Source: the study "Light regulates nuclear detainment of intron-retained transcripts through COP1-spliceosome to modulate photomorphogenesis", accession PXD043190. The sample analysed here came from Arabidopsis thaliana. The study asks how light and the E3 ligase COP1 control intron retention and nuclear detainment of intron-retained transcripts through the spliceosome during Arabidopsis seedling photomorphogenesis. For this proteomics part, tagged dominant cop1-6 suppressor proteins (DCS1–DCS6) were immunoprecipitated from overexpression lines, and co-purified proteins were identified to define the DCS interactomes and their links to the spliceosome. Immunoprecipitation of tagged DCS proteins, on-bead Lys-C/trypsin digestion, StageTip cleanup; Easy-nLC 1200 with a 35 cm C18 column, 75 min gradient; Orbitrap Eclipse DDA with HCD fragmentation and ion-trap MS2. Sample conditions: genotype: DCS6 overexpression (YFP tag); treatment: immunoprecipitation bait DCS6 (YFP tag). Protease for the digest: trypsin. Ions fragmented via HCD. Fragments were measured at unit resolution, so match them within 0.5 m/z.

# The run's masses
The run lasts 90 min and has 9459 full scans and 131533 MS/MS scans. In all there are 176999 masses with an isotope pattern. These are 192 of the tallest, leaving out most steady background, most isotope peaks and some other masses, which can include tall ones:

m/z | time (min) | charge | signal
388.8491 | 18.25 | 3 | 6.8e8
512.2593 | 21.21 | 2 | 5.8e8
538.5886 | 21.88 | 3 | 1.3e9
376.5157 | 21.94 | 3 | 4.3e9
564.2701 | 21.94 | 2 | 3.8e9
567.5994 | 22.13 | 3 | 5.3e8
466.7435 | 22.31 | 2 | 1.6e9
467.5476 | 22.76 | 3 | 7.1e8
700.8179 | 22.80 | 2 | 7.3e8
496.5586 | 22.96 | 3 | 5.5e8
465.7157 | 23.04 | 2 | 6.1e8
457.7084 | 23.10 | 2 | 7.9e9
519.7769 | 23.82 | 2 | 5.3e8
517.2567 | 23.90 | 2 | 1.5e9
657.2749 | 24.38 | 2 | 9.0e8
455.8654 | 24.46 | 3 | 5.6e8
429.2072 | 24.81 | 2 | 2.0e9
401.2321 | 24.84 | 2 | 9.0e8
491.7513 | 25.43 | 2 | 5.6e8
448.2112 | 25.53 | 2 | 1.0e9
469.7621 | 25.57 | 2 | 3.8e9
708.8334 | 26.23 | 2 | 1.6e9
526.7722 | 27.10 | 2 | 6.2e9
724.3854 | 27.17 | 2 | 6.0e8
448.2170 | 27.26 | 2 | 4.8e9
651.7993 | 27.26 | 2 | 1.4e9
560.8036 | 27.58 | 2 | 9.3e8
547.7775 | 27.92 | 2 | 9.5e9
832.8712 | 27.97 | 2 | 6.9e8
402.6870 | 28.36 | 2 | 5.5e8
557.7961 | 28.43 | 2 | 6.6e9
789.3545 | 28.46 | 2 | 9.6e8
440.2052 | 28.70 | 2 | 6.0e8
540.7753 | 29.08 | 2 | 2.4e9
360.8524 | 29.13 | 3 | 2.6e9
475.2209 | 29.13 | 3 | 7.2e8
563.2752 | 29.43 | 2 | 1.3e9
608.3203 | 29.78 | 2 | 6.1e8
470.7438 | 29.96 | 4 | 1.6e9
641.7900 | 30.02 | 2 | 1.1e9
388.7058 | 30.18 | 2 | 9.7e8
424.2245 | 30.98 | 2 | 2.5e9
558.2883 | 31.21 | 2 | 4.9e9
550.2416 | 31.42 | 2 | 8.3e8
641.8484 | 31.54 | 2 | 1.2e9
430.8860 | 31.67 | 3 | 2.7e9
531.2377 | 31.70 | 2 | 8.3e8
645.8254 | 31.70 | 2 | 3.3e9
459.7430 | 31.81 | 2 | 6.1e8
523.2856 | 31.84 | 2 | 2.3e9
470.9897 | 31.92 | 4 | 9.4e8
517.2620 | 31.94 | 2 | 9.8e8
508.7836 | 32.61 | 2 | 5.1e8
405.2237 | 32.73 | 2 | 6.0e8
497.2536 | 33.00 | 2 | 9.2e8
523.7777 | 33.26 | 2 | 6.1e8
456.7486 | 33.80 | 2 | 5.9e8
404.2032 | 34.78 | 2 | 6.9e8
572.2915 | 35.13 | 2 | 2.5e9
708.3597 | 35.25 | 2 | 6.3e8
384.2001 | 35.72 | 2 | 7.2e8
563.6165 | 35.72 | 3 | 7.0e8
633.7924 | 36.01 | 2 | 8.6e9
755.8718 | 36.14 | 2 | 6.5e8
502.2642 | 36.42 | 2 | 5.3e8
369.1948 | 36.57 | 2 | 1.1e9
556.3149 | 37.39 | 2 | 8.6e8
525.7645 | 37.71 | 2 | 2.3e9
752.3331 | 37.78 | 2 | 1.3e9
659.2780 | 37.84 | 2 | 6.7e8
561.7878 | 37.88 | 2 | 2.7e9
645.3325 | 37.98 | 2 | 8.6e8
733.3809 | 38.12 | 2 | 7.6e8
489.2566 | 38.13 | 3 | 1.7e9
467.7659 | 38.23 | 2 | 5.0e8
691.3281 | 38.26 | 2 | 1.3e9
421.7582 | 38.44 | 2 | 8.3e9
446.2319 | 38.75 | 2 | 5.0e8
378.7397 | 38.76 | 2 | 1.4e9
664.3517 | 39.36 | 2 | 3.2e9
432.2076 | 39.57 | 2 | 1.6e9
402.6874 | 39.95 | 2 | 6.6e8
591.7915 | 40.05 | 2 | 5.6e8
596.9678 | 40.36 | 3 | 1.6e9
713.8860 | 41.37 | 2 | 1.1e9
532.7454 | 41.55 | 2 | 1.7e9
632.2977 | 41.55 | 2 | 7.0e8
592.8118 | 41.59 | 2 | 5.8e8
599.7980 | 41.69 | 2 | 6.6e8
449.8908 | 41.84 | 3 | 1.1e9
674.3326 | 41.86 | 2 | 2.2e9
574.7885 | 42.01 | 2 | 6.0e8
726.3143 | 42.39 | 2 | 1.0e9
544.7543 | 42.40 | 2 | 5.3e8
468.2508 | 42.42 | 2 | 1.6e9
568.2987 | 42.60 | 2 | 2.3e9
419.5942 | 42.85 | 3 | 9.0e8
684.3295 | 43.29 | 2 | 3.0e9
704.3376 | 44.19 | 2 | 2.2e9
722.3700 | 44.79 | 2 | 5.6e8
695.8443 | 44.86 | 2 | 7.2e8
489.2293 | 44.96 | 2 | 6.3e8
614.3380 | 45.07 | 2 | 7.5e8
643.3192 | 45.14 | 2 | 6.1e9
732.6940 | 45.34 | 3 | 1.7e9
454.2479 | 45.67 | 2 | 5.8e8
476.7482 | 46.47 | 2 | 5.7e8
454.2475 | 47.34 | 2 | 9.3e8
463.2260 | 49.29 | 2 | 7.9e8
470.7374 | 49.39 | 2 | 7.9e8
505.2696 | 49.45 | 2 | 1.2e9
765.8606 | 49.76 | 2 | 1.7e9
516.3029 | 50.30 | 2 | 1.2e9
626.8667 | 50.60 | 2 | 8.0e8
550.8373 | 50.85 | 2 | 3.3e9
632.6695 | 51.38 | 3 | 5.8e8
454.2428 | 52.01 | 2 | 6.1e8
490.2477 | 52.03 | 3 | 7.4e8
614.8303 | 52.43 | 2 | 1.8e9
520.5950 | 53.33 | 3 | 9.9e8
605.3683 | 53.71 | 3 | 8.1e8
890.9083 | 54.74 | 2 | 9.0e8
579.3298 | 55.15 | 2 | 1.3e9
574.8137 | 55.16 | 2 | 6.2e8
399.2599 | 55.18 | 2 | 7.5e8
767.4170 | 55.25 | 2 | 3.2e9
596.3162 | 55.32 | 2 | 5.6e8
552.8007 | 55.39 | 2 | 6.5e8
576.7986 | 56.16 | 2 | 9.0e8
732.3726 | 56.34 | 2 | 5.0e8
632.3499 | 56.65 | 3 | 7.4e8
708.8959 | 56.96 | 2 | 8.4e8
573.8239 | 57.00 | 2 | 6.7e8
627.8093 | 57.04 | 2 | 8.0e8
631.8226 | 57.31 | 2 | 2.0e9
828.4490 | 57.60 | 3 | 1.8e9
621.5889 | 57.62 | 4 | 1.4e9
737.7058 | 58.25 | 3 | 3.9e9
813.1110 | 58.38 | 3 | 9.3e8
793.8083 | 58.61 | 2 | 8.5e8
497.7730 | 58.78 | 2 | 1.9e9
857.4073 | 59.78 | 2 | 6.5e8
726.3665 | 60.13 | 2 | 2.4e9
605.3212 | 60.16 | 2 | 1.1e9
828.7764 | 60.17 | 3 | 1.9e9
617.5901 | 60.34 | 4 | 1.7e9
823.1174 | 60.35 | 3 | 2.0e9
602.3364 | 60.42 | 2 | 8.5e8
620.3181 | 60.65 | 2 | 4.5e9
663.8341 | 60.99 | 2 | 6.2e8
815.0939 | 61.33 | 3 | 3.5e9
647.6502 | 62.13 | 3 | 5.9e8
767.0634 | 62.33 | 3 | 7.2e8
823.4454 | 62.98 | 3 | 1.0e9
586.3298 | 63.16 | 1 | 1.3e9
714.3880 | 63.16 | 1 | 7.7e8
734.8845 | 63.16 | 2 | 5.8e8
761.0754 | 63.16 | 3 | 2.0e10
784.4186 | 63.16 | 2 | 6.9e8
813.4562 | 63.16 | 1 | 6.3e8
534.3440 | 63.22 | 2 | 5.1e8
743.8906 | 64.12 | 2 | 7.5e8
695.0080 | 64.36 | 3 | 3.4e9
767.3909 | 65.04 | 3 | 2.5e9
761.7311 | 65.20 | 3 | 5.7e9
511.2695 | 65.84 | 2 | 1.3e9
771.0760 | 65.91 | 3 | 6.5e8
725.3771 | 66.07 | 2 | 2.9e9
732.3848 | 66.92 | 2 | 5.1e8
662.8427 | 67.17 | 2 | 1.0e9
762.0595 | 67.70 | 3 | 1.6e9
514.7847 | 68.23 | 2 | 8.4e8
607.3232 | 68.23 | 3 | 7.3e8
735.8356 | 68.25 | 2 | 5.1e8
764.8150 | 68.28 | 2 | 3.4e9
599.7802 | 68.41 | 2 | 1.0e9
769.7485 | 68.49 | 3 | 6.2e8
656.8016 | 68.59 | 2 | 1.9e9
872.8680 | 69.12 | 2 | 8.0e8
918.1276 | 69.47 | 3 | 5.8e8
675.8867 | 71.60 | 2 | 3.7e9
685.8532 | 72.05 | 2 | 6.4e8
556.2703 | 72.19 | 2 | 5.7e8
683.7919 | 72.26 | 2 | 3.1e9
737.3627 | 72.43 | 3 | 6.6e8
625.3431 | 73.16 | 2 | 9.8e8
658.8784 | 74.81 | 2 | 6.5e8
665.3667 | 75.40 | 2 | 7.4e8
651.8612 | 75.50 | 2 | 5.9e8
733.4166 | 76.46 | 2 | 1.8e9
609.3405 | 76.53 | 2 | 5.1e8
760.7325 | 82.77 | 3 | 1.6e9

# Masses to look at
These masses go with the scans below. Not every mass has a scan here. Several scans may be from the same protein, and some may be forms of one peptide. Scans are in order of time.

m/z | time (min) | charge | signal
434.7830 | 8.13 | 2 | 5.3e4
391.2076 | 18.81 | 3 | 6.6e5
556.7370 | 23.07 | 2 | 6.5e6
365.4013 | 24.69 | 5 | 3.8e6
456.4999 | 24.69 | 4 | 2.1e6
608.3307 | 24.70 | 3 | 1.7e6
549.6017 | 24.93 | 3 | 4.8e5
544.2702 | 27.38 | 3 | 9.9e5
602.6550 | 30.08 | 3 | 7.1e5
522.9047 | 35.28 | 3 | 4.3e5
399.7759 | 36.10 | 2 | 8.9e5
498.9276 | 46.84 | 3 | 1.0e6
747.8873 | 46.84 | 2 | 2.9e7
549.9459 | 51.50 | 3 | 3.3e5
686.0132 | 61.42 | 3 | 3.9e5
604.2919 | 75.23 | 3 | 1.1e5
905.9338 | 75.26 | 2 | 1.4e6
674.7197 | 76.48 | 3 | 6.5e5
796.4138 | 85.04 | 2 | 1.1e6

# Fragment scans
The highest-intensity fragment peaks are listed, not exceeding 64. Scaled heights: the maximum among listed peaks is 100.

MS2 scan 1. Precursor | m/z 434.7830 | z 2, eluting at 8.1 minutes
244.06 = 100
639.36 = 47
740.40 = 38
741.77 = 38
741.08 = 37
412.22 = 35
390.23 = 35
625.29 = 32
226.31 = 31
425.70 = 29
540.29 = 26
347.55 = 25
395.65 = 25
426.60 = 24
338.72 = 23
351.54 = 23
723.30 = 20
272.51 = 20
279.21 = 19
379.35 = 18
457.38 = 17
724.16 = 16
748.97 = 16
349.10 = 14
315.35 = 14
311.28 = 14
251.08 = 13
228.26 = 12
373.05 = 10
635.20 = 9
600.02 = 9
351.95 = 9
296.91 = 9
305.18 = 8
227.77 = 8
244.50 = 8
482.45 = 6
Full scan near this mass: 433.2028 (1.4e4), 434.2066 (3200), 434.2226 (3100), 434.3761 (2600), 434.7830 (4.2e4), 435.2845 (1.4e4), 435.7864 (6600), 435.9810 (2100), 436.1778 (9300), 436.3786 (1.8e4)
What it could be:
1) KTVKPAPK (prob. 95%)
From: Large ribosomal subunit protein uL18z (RPL5A, Q8LBI1)
Peak annotations: 244.06 y2, 639.36 y6, 740.40 y7, 412.22 y4, 625.29 b6, 425.70 prec-H2O²⁺, 540.29 y5, 457.38 b4

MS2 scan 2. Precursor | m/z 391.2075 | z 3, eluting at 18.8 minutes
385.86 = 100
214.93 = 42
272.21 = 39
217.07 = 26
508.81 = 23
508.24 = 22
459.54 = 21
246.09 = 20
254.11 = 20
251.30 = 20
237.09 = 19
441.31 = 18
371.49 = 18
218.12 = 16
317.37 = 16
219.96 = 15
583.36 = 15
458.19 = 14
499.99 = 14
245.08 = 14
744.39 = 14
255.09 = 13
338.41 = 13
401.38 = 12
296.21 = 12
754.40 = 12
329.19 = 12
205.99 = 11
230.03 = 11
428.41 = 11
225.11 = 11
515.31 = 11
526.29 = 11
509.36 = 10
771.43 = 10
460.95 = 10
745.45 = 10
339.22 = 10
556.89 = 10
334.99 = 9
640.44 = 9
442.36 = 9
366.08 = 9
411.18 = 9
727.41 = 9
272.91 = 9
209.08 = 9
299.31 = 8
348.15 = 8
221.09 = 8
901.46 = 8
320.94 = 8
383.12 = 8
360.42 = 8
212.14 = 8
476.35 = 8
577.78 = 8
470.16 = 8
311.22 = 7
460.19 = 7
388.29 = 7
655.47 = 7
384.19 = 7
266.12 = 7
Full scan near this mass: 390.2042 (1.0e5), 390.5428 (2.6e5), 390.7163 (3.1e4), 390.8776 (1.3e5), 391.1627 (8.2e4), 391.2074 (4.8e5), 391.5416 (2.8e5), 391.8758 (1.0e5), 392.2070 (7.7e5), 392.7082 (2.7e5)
What it could be:
1) RPFGGGGDRPR (prob. 99%)
From: Small ribosomal subunit protein eS10y (RPS10B, Q9FFS8)
Peak annotations: 214.93 y3²⁺, 272.21 y2, 508.24 y10²⁺, 254.11 b2 or y2-H2O, 441.31 b4-NH3, 458.19 b4, 744.39 b8, 401.38 b3, 329.19 y6²⁺, 428.41 y3, 515.31 b5, 526.29 y4-NH3, 771.43 y8, 901.46 y9-NH3, 383.12 b3-H2O

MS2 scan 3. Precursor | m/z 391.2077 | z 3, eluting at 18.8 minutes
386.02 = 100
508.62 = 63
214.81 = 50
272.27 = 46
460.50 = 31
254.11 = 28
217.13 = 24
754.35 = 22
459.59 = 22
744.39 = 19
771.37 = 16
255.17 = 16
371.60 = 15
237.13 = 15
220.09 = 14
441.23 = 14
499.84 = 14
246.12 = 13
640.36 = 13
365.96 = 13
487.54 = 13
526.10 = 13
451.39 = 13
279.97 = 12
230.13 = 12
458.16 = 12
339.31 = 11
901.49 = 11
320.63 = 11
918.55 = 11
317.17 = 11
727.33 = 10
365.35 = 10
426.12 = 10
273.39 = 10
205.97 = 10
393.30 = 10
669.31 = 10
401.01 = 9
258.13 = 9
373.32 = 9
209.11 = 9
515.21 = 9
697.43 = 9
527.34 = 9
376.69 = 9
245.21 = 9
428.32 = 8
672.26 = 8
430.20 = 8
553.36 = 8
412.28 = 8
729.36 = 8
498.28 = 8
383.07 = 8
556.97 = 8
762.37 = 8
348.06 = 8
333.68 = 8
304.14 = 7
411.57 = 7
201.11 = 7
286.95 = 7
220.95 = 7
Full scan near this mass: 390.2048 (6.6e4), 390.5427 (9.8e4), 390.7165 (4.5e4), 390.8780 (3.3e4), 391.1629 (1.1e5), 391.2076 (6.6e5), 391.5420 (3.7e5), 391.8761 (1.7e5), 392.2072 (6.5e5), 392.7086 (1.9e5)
Same precursor as scan 2 and at about the same time. Shared peaks include scan 2's b4, b5, b8, y2, y3, y3²⁺, y8 and y10²⁺.
What it could be:
1) RPFGGGGDRPR (prob. 99%)
From: Small ribosomal subunit protein eS10y (RPS10B, Q9FFS8)
Peak annotations: 386.02 y8²⁺, 508.62 y10²⁺, 214.81 y3²⁺, 272.27 y2, 254.11 b2 or y2-H2O, 744.39 b8, 771.37 y8, 237.13 b2-NH3, 441.23 b4-NH3, 458.16 b4, 918.55 y9, 258.13 b5²⁺ or y8³⁺, 515.21 b5, 428.32 y3, 498.28 b5-NH3, 286.95 b6²⁺

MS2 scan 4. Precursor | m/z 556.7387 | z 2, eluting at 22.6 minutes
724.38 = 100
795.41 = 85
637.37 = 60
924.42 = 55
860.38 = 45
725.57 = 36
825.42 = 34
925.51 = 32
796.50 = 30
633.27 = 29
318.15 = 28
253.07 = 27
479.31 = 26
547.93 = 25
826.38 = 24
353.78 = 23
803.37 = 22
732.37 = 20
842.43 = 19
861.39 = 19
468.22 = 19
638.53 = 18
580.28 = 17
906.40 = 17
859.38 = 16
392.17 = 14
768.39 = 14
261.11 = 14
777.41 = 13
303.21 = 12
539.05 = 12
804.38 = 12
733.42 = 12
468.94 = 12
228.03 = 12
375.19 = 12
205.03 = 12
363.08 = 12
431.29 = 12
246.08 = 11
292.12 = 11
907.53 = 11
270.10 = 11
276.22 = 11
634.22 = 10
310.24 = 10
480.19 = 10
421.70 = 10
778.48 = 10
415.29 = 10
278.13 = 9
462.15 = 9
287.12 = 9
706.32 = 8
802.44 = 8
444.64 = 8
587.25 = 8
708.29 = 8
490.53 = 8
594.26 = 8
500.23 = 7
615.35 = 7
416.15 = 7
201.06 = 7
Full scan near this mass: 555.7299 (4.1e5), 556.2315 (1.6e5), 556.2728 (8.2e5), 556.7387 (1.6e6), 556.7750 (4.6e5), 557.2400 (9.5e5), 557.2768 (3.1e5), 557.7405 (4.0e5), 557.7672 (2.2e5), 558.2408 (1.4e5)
What it could be:
1) GMEASGTSNMK (prob. 99%)
From: Alpha-glucan phosphorylase 2, cytosolic (PHS2, Q9SD76) (or a close relative)
Peak annotations: 724.38 y7, 795.41 y8, 637.37 y6, 924.42 y9, 725.57 y7 M+1, 925.51 y9 M+1, 796.50 y8 M+1, 318.15 b3, 479.31 y4, 547.93 prec-H2O²⁺, 638.53 y6 M+1, 580.28 y5, 906.40 y9-H2O, 392.17 y3, 777.41 y8-H2O, 375.19 y3-NH3, 907.53 y9-H2O M+1, 480.19 y4 M+1, 278.13 y2, 706.32 y7-H2O

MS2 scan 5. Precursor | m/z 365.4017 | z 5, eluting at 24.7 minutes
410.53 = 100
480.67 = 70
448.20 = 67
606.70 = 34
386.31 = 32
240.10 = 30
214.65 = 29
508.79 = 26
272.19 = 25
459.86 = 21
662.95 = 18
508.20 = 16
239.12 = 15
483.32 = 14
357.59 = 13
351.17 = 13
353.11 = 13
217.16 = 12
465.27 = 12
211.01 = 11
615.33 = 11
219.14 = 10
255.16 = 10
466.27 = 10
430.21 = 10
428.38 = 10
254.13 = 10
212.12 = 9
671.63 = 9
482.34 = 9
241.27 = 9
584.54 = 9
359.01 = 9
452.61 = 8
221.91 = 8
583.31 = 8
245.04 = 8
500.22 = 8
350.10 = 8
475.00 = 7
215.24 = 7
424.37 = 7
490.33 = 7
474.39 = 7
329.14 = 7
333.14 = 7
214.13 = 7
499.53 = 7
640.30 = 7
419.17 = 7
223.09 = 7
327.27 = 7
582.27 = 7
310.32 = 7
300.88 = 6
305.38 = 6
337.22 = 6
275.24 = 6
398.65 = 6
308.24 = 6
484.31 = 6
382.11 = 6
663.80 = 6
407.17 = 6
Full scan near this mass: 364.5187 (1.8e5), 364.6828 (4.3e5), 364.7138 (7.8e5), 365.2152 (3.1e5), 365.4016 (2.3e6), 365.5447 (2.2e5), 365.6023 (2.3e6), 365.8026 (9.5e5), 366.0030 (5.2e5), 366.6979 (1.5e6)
Against scan 3, this peptide measures about 651.37 Da heavier. Recurring here: that scan's y2, y3, y8²⁺ and y10²⁺.
What it could be:
1) QQKPLGRPFGGGGDRPR (prob. 99%)
From: Small ribosomal subunit protein eS10y (RPS10B, Q9FFS8)
Peak annotations: 410.53 y12³⁺, 480.67 y14³⁺, 448.20 y13³⁺, 386.31 y8²⁺, 240.10 b2-NH3, 272.19 y2, 459.86 y9²⁺, 508.20 y10²⁺, 239.12 b2-H2O, 465.27 b4-NH3, 255.16 y2-NH3, 428.38 y3, 254.13 y2-H2O, 671.63 y13²⁺, 482.34 b4, 582.27 y5-H2O

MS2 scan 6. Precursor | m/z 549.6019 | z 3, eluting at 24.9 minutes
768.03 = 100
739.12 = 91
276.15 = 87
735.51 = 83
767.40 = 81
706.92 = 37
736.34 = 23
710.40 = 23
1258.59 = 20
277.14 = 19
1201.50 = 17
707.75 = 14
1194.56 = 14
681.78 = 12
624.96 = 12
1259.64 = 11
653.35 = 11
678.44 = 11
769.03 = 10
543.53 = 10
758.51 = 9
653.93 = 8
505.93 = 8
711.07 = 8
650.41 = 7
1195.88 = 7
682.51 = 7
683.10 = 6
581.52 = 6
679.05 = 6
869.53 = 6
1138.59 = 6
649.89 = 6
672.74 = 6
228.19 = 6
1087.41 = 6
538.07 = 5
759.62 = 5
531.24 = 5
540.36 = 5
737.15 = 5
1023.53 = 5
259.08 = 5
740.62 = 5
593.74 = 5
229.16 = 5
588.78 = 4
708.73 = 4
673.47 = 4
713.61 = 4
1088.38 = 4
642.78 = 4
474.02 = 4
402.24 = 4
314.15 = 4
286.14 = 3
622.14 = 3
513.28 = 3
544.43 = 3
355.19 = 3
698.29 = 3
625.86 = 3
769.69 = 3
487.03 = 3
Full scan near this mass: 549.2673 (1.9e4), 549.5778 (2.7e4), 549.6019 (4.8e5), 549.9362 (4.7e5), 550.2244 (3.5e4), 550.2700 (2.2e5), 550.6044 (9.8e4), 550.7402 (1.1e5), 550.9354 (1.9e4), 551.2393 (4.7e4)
What it could be:
1) LGGGGGSTRPM[Oxidation]APTDTR (prob. 98%)
From: Zinc finger CCCH domain-containing protein 63 (ZFWD2, Q9FNZ1)
Peak annotations: 739.12 y15²⁺, 276.15 y2, 767.40 y16²⁺, 710.40 y14²⁺, 681.78 y13²⁺, 624.96 y11²⁺, 653.35 y12²⁺, 543.53 prec-H2O³⁺, 758.51 y16-H2O²⁺, 581.52 y10²⁺, 228.19 b3

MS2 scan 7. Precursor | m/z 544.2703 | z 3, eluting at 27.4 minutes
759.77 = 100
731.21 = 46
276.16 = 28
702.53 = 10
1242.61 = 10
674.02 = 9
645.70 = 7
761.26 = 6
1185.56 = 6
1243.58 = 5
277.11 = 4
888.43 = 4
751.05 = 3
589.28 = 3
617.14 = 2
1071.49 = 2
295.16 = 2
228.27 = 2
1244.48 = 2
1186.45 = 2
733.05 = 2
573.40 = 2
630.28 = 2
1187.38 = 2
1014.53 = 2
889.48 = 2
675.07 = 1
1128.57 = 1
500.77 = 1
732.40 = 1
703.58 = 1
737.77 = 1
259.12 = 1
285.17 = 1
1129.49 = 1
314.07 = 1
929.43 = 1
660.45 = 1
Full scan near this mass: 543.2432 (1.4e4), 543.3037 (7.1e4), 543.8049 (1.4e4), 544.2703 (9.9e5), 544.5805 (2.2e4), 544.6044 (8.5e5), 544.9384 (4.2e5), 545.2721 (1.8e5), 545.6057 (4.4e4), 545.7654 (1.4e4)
Relative to scan 6, this peptide measures about 15.99 Da lighter. Shared peaks include scan 6's b3 and y2. Moved by the same mass, divided by the ion's charge: that scan's y11²⁺ to 617.14, y12²⁺ to 645.70, y13²⁺ to 674.02, y14²⁺ to 702.53, y15²⁺ to 731.21.
What it could be:
1) LGGGGGSTRPMAPTDTR (prob. 99%)
From: Zinc finger CCCH domain-containing protein 63 (ZFWD2, Q9FNZ1)
Peak annotations: 759.77 y16²⁺, 731.21 y15²⁺, 276.16 y2, 702.53 y14²⁺, 674.02 y13²⁺, 645.70 y12²⁺, 888.43 y8, 589.28 y5, 617.14 y11²⁺, 295.16 y5²⁺, 228.27 b3, 889.48 y8 M+1

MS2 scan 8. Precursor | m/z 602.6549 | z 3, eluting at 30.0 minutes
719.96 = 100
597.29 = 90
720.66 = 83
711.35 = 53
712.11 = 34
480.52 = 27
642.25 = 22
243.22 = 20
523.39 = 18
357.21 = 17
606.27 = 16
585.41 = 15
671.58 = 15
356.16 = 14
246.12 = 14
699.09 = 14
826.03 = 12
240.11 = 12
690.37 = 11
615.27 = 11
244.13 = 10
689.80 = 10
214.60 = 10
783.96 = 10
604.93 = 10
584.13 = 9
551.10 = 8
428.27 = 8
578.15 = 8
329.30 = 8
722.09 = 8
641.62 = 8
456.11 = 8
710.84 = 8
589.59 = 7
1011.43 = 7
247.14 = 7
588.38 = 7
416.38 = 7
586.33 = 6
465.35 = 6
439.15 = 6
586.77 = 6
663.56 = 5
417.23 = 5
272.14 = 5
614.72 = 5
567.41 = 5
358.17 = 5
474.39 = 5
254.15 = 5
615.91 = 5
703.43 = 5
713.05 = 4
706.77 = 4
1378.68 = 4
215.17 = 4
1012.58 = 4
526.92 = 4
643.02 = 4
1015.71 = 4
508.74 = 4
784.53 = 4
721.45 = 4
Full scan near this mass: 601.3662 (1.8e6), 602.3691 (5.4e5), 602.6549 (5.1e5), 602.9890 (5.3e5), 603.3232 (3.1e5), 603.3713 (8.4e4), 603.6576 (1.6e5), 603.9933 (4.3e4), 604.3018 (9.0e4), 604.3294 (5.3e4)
Against scan 5, the neutral mass is about 17.03 Da lighter. The peaks in common include scan 5's y2, y3, y13²⁺ and y14³⁺. Moved by the same mass: that scan's b4 to 465.35.
What it could be:
1) [Gln->pyro-Glu]-QQKPLGRPFGGGGDRPR (prob. 99%)
From: Small ribosomal subunit protein eS10y (RPS10B, Q9FFS8)
Peak annotations: 719.96 y14²⁺, 480.52 y14³⁺, 523.39 y15³⁺, 606.27 y12-NH3²⁺ or y12-H2O²⁺, 671.58 y13²⁺, 240.11 b2, 615.27 y12²⁺, 689.80 b14²⁺, 214.60 y3²⁺, 783.96 y15²⁺, 428.27 y3, 578.15 b5, 329.30 y6²⁺, 710.84 y14-H2O²⁺, 465.35 b4, 272.14 y2, 254.15 y2-H2O, 1378.68 b14

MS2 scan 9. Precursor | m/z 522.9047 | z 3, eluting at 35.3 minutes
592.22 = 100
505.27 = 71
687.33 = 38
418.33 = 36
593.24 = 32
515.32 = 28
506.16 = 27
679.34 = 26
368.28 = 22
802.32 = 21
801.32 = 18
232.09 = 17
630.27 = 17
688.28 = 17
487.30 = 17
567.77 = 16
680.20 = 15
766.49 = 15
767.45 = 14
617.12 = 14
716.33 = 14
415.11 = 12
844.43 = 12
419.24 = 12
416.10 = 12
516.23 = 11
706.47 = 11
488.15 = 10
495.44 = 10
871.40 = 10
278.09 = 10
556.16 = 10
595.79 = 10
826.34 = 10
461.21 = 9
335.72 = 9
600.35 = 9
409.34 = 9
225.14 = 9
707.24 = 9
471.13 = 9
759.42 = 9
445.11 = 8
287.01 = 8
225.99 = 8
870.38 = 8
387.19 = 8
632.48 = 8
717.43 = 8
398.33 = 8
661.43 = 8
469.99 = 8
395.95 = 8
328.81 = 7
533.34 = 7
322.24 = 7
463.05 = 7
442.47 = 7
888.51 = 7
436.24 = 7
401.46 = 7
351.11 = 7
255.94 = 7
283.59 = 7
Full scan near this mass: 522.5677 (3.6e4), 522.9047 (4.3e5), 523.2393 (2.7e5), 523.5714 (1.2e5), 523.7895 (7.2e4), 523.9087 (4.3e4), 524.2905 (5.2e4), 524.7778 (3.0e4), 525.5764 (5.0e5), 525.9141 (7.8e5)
What it could be:
1) RGPGFN[Deamidated]GNSSSSWGR (prob. 95%)
From: Zinc finger CCCH domain-containing protein 63 (ZFWD2, Q9FNZ1)
Peak annotations: 592.22 y5, 505.27 y4, 687.33 b7, 418.33 y3, 593.24 y5 M+1, 515.32 b5, 506.16 y4 M+1, 679.34 y6, 368.28 b4, 801.32 b8, 232.09 y2, 630.27 b6, 688.28 b7 M+1, 487.30 y4-H2O or a5, 766.49 y7, 419.24 y3 M+1, 516.23 b5 M+1, 600.35 y11²⁺, 445.11 b9²⁺, 661.43 y6-H2O, 888.51 b9, 351.11 b4-NH3

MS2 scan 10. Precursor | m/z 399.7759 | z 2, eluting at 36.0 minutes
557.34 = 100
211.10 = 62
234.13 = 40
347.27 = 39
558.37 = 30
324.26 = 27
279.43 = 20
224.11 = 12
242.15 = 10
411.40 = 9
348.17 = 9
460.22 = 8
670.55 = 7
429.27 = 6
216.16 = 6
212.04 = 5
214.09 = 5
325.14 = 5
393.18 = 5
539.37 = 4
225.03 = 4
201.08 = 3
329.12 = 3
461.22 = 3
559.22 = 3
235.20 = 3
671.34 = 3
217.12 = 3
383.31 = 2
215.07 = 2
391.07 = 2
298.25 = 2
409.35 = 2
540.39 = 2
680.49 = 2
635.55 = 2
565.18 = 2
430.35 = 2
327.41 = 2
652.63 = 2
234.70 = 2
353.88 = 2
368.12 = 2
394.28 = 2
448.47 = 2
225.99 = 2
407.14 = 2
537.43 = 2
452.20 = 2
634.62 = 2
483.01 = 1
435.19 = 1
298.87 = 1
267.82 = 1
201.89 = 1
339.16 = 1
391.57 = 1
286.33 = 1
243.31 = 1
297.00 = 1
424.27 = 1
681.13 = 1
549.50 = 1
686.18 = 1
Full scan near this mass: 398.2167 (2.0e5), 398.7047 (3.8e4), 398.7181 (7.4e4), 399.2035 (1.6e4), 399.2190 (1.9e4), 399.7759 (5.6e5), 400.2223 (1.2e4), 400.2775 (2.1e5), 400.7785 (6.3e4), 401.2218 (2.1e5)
What it could be:
1) KIPLISK (prob. 99%)
From: hypothetical protein (AT9943_LOCUS5059, A0A7G2E7P8)
Peak annotations: 557.34 y5, 234.13 y2, 347.27 y3, 558.37 y5 M+1, 279.43 y5²⁺, 224.11 b2-H2O, 242.15 b2, 460.22 y4, 670.55 y6, 216.16 y2-H2O, 214.09 a2, 539.37 y5-H2O, 329.12 y3-H2O, 461.22 y4 M+1

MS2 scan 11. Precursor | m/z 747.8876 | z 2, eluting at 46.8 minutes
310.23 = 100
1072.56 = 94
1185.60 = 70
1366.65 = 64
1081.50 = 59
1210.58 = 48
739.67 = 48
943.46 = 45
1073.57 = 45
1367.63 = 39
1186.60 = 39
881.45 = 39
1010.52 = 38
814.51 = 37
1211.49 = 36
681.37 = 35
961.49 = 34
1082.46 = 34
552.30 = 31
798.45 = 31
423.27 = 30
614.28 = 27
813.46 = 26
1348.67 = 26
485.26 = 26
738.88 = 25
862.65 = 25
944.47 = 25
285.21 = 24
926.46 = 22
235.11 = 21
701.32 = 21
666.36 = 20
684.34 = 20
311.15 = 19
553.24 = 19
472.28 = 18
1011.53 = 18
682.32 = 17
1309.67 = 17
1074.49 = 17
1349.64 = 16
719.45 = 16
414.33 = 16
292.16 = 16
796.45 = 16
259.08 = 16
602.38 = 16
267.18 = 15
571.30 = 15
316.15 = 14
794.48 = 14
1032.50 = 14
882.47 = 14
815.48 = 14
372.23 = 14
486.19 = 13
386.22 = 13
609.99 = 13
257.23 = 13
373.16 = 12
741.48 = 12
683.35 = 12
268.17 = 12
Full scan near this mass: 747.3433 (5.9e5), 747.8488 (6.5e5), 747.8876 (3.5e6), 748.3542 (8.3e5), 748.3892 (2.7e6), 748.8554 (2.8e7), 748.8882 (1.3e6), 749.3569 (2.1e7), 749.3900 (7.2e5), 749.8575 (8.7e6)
What it could be:
1) KGVEAESIEELYK (prob. 99%)
From: Large ribosomal subunit protein uL18z (RPL5A, Q8LBI1)
Peak annotations: 310.23 y2, 1072.56 b10, 1185.60 b11, 1366.65 y12, 1081.50 y9, 1210.58 y10, 943.46 b9, 1073.57 b10 M+1, 1367.63 y12 M+1, 1186.60 b11 M+1, 881.45 y7, 1010.52 y8, 814.51 b8, 1211.49 y10 M+1, 681.37 y5, 1082.46 y9 M+1, 552.30 y4, 423.27 y3, 614.28 b6, 1348.67 b12, 485.26 b5, 738.88 prec-H2O²⁺, 944.47 b9 M+1, 285.21 b3, 926.46 b9-NH3, 701.32 b7, 684.34 b7-NH3, 472.28 b9²⁺, 1011.53 y8 M+1, 682.32 y5 M+1, 1309.67 y11, 414.33 b4, 292.16 y2-H2O, 796.45 b8-H2O, 267.18 b3-H2O, 794.48 y6, 882.47 y7 M+1, 815.48 b8 M+1, 386.22 a4, 257.23 a3

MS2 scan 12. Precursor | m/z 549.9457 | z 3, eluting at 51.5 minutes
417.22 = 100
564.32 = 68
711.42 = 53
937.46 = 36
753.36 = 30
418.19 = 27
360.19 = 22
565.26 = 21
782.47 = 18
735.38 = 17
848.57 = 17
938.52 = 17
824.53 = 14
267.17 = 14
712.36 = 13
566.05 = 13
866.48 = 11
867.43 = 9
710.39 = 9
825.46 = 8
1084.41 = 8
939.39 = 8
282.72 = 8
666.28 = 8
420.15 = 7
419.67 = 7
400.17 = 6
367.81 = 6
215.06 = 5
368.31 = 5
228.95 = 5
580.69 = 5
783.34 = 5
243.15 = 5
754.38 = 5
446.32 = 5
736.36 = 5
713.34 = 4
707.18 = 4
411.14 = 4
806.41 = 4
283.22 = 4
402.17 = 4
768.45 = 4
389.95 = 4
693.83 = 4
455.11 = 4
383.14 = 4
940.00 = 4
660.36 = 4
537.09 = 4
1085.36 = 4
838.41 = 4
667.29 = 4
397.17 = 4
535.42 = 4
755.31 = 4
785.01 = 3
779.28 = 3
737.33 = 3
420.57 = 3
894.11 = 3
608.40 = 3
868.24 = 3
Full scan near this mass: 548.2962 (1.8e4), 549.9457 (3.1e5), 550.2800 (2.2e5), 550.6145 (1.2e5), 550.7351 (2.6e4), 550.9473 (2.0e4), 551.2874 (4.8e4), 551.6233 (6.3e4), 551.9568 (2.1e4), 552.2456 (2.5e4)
What it could be:
1) LNTHAESIAFFGGGAR (prob. 99%)
From: ABC transporter D family member 1 (ABCD1, Q94FB9)
Peak annotations: 417.22 y5, 564.32 y6, 711.42 y7, 937.46 b9, 753.36 b7, 418.19 y5 M+1, 360.19 y4, 565.26 y6 M+1, 782.47 y8, 735.38 b7-H2O, 938.52 b9 M+1, 712.36 y7 M+1, 866.48 b8, 666.28 b6, 400.17 y5-NH3, 783.34 y8 M+1, 754.38 b7 M+1, 660.36 y13²⁺, 667.29 b6 M+1

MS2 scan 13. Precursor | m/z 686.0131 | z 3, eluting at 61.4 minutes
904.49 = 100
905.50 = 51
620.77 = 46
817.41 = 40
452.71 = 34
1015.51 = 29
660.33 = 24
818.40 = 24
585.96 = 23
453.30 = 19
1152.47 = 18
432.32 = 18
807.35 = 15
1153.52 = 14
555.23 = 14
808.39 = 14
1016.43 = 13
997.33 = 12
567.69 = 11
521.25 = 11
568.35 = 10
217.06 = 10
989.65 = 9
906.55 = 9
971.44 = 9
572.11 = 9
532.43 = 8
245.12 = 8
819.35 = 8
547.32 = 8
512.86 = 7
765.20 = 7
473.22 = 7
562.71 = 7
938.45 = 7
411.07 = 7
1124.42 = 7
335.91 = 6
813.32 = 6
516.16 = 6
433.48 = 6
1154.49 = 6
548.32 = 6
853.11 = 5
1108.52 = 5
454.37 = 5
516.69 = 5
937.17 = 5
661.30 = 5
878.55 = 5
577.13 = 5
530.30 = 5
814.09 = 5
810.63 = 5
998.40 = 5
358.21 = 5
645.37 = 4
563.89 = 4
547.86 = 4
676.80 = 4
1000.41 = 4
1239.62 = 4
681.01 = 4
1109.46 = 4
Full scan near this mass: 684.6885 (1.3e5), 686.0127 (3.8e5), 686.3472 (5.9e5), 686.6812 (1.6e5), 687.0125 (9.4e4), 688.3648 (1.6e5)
What it could be:
1) SVDFRPDPTHPFLDLSGR (prob. 90%)
From: hypothetical protein (AT9943_LOCUS16537, A0A7G2F0J1)
Peak annotations: 904.49 y8, 905.50 y8 M+1, 620.77 y11²⁺, 817.41 b7, 452.71 y8²⁺ or y12³⁺, 1015.51 b9, 660.33 y6, 818.40 b7 M+1, 585.96 y15³⁺, 1152.47 b10, 432.32 y4, 807.35 y7, 1153.52 b10 M+1, 1016.43 b9 M+1, 567.69 b10-H2O²⁺, 521.25 y9²⁺, 572.11 y10²⁺, 547.32 y5, 433.48 y4 M+1, 661.30 y6 M+1, 530.30 y5-NH3, 1239.62 y11

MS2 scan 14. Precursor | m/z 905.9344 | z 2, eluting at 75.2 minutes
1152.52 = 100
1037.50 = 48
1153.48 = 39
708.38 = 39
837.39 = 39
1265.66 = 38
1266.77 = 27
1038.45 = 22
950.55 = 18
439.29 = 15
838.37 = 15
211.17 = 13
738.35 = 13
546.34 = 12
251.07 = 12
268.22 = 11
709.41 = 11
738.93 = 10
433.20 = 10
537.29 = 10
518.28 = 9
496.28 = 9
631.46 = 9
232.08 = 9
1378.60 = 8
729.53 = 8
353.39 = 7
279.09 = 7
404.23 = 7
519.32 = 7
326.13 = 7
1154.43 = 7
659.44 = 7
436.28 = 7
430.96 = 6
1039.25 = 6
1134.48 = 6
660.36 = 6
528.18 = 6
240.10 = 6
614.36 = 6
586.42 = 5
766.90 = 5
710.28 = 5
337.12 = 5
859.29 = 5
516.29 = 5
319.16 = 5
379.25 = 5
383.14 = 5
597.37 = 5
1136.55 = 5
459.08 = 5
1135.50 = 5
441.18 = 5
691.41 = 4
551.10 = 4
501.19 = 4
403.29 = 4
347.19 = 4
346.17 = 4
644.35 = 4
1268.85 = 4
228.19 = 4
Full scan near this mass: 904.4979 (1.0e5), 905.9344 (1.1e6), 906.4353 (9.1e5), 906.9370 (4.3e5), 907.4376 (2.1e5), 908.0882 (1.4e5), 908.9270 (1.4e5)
What it could be:
1) DYGPLLDSLEGNTGFGR (prob. 99%)
From: Alpha-glucan phosphorylase 2, cytosolic (PHS2, Q9SD76)
Peak annotations: 1152.52 y11, 1037.50 y10, 1153.48 y11 M+1, 708.38 y7, 837.39 y8, 1265.66 y12, 1266.77 y12 M+1, 1038.45 y10 M+1, 950.55 y9, 838.37 y8 M+1, 738.35 y14²⁺, 546.34 b5, 251.07 a2, 709.41 y7 M+1, 433.20 b4, 537.29 y5, 518.28 a5, 631.46 a6, 232.08 y2, 1378.60 y13, 279.09 b2, 659.44 b6, 436.28 y4, 1134.48 y11-H2O, 528.18 b5-H2O, 766.90 y15²⁺, 379.25 y3, 691.41 y7-NH3

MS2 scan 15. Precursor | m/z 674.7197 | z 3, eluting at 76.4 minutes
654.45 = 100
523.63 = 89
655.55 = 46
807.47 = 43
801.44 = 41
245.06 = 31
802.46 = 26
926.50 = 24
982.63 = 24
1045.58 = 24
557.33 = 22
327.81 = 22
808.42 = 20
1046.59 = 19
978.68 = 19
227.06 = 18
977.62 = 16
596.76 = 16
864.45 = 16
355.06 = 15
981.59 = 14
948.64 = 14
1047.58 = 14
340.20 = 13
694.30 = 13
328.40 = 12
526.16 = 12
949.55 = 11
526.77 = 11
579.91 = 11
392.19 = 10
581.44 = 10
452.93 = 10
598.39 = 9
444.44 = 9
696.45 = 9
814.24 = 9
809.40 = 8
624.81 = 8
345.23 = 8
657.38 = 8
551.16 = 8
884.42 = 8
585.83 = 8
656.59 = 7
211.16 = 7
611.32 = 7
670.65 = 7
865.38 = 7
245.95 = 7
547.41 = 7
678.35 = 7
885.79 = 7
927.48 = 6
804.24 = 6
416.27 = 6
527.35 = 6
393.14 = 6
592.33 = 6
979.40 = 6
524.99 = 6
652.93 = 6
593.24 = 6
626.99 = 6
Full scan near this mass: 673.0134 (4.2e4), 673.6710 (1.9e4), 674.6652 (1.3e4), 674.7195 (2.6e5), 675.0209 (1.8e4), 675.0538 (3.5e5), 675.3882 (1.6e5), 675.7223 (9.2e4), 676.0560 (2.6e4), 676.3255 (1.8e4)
What it could be:
1) GLPEKPLELPM[Oxidation]FPLVLGR (prob. 99%)
From: Probable cinnamyl alcohol dehydrogenase 9 (CAD9, P42734)
Peak annotations: 654.45 y6, 523.63 y9²⁺, 655.55 y6 M+1, 801.44 y7, 802.46 y7 M+1, 926.50 y16²⁺, 1045.58 y9, 557.33 y5, 327.81 y6²⁺, 1046.59 y9 M+1, 977.62 b9, 864.45 b8, 948.64 y8, 579.91 y10²⁺, 345.23 y3, 611.32 b11²⁺, 865.38 b8 M+1

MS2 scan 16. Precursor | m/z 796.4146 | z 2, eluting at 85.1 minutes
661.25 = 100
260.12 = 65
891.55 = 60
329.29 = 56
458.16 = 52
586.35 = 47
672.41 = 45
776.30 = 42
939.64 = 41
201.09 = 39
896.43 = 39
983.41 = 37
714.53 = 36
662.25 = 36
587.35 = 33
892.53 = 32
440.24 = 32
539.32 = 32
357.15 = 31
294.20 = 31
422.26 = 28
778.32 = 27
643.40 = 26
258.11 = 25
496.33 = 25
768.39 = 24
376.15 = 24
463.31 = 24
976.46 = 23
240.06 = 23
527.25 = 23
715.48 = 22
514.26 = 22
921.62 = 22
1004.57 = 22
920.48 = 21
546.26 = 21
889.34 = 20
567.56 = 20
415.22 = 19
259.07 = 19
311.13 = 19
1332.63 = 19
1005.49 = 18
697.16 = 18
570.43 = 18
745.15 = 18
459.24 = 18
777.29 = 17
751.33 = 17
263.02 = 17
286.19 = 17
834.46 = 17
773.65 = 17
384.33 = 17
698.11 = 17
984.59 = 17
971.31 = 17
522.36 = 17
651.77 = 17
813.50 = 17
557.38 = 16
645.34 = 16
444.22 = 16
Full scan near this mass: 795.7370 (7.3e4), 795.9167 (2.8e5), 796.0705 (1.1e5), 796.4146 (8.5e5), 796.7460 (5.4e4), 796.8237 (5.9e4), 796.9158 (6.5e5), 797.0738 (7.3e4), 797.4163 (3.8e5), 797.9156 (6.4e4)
What it could be:
1) VTGVSIDPTSLFDIQ (prob. 99%)
From: Alpha-glucan phosphorylase 2, cytosolic (PHS2, Q9SD76)
Peak annotations: 260.12 y2, 672.41 b7, 201.09 b2, 539.32 b6-H2O, 357.15 b4, 258.11 b3, 240.06 b3-H2O, 920.48 y8, 1332.63 b13, 751.33 b8-H2O, 522.36 y4, 557.38 b6, 444.22 b5

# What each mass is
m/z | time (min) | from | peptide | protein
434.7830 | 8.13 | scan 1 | KTVKPAPK | RPL5A
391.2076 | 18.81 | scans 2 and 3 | RPFGGGGDRPR | RPS10B
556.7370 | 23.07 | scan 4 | GMEASGTSNMK | PHS2 (or a close relative)
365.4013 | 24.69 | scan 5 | QQKPLGRPFGGGGDRPR | RPS10B
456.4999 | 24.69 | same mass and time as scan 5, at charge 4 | QQKPLGRPFGGGGDRPR | RPS10B
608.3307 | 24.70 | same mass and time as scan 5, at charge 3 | QQKPLGRPFGGGGDRPR | RPS10B
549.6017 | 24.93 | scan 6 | LGGGGGSTRPM[Oxidation]APTDTR | ZFWD2
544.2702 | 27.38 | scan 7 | LGGGGGSTRPMAPTDTR | ZFWD2
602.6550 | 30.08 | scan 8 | [Gln->pyro-Glu]-QQKPLGRPFGGGGDRPR | RPS10B
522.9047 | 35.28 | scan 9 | RGPGFN[Deamidated]GNSSSSWGR | ZFWD2
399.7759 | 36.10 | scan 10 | KIPLISK | hypothetical protein (A0A7G2E7P8)
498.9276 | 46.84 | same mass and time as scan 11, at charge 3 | KGVEAESIEELYK | RPL5A
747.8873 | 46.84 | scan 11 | KGVEAESIEELYK | RPL5A
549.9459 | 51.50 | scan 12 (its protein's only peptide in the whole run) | LNTHAESIAFFGGGAR | ABCD1 (rests on one peptide)
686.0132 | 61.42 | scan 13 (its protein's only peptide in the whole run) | SVDFRPDPTHPFLDLSGR | hypothetical protein (A0A7G2F0J1) (rests on one peptide)
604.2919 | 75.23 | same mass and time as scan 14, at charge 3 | DYGPLLDSLEGNTGFGR | PHS2
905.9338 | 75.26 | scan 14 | DYGPLLDSLEGNTGFGR | PHS2
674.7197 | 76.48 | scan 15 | GLPEKPLELPM[Oxidation]FPLVLGR | CAD9
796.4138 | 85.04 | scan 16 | VTGVSIDPTSLFDIQ | PHS2

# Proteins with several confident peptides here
- Scans 1 and 11: 2 peptides of Large ribosomal subunit protein uL18z (RPL5A, Q8LBI1). These scans cover residues 228-240 and 254-261 of its 301 residues.
- Scans 2, 3, 5 and 8: 2 peptides of Small ribosomal subunit protein eS10y (RPS10B, Q9FFS8). These scans cover residues 95-111 of its 180 residues.
- Scans 4, 14 and 16: 3 peptides of Alpha-glucan phosphorylase 2, cytosolic (PHS2, Q9SD76). These scans cover residues 556-570, 677-687 and 759-775 of its 841 residues. 1 of the peptides could also come from a close relative.
- Scans 6, 7 and 9: 2 peptides of Zinc finger CCCH domain-containing protein 63 (ZFWD2, Q9FNZ1). These scans cover residues 16-32 and 87-101 of its 443 residues.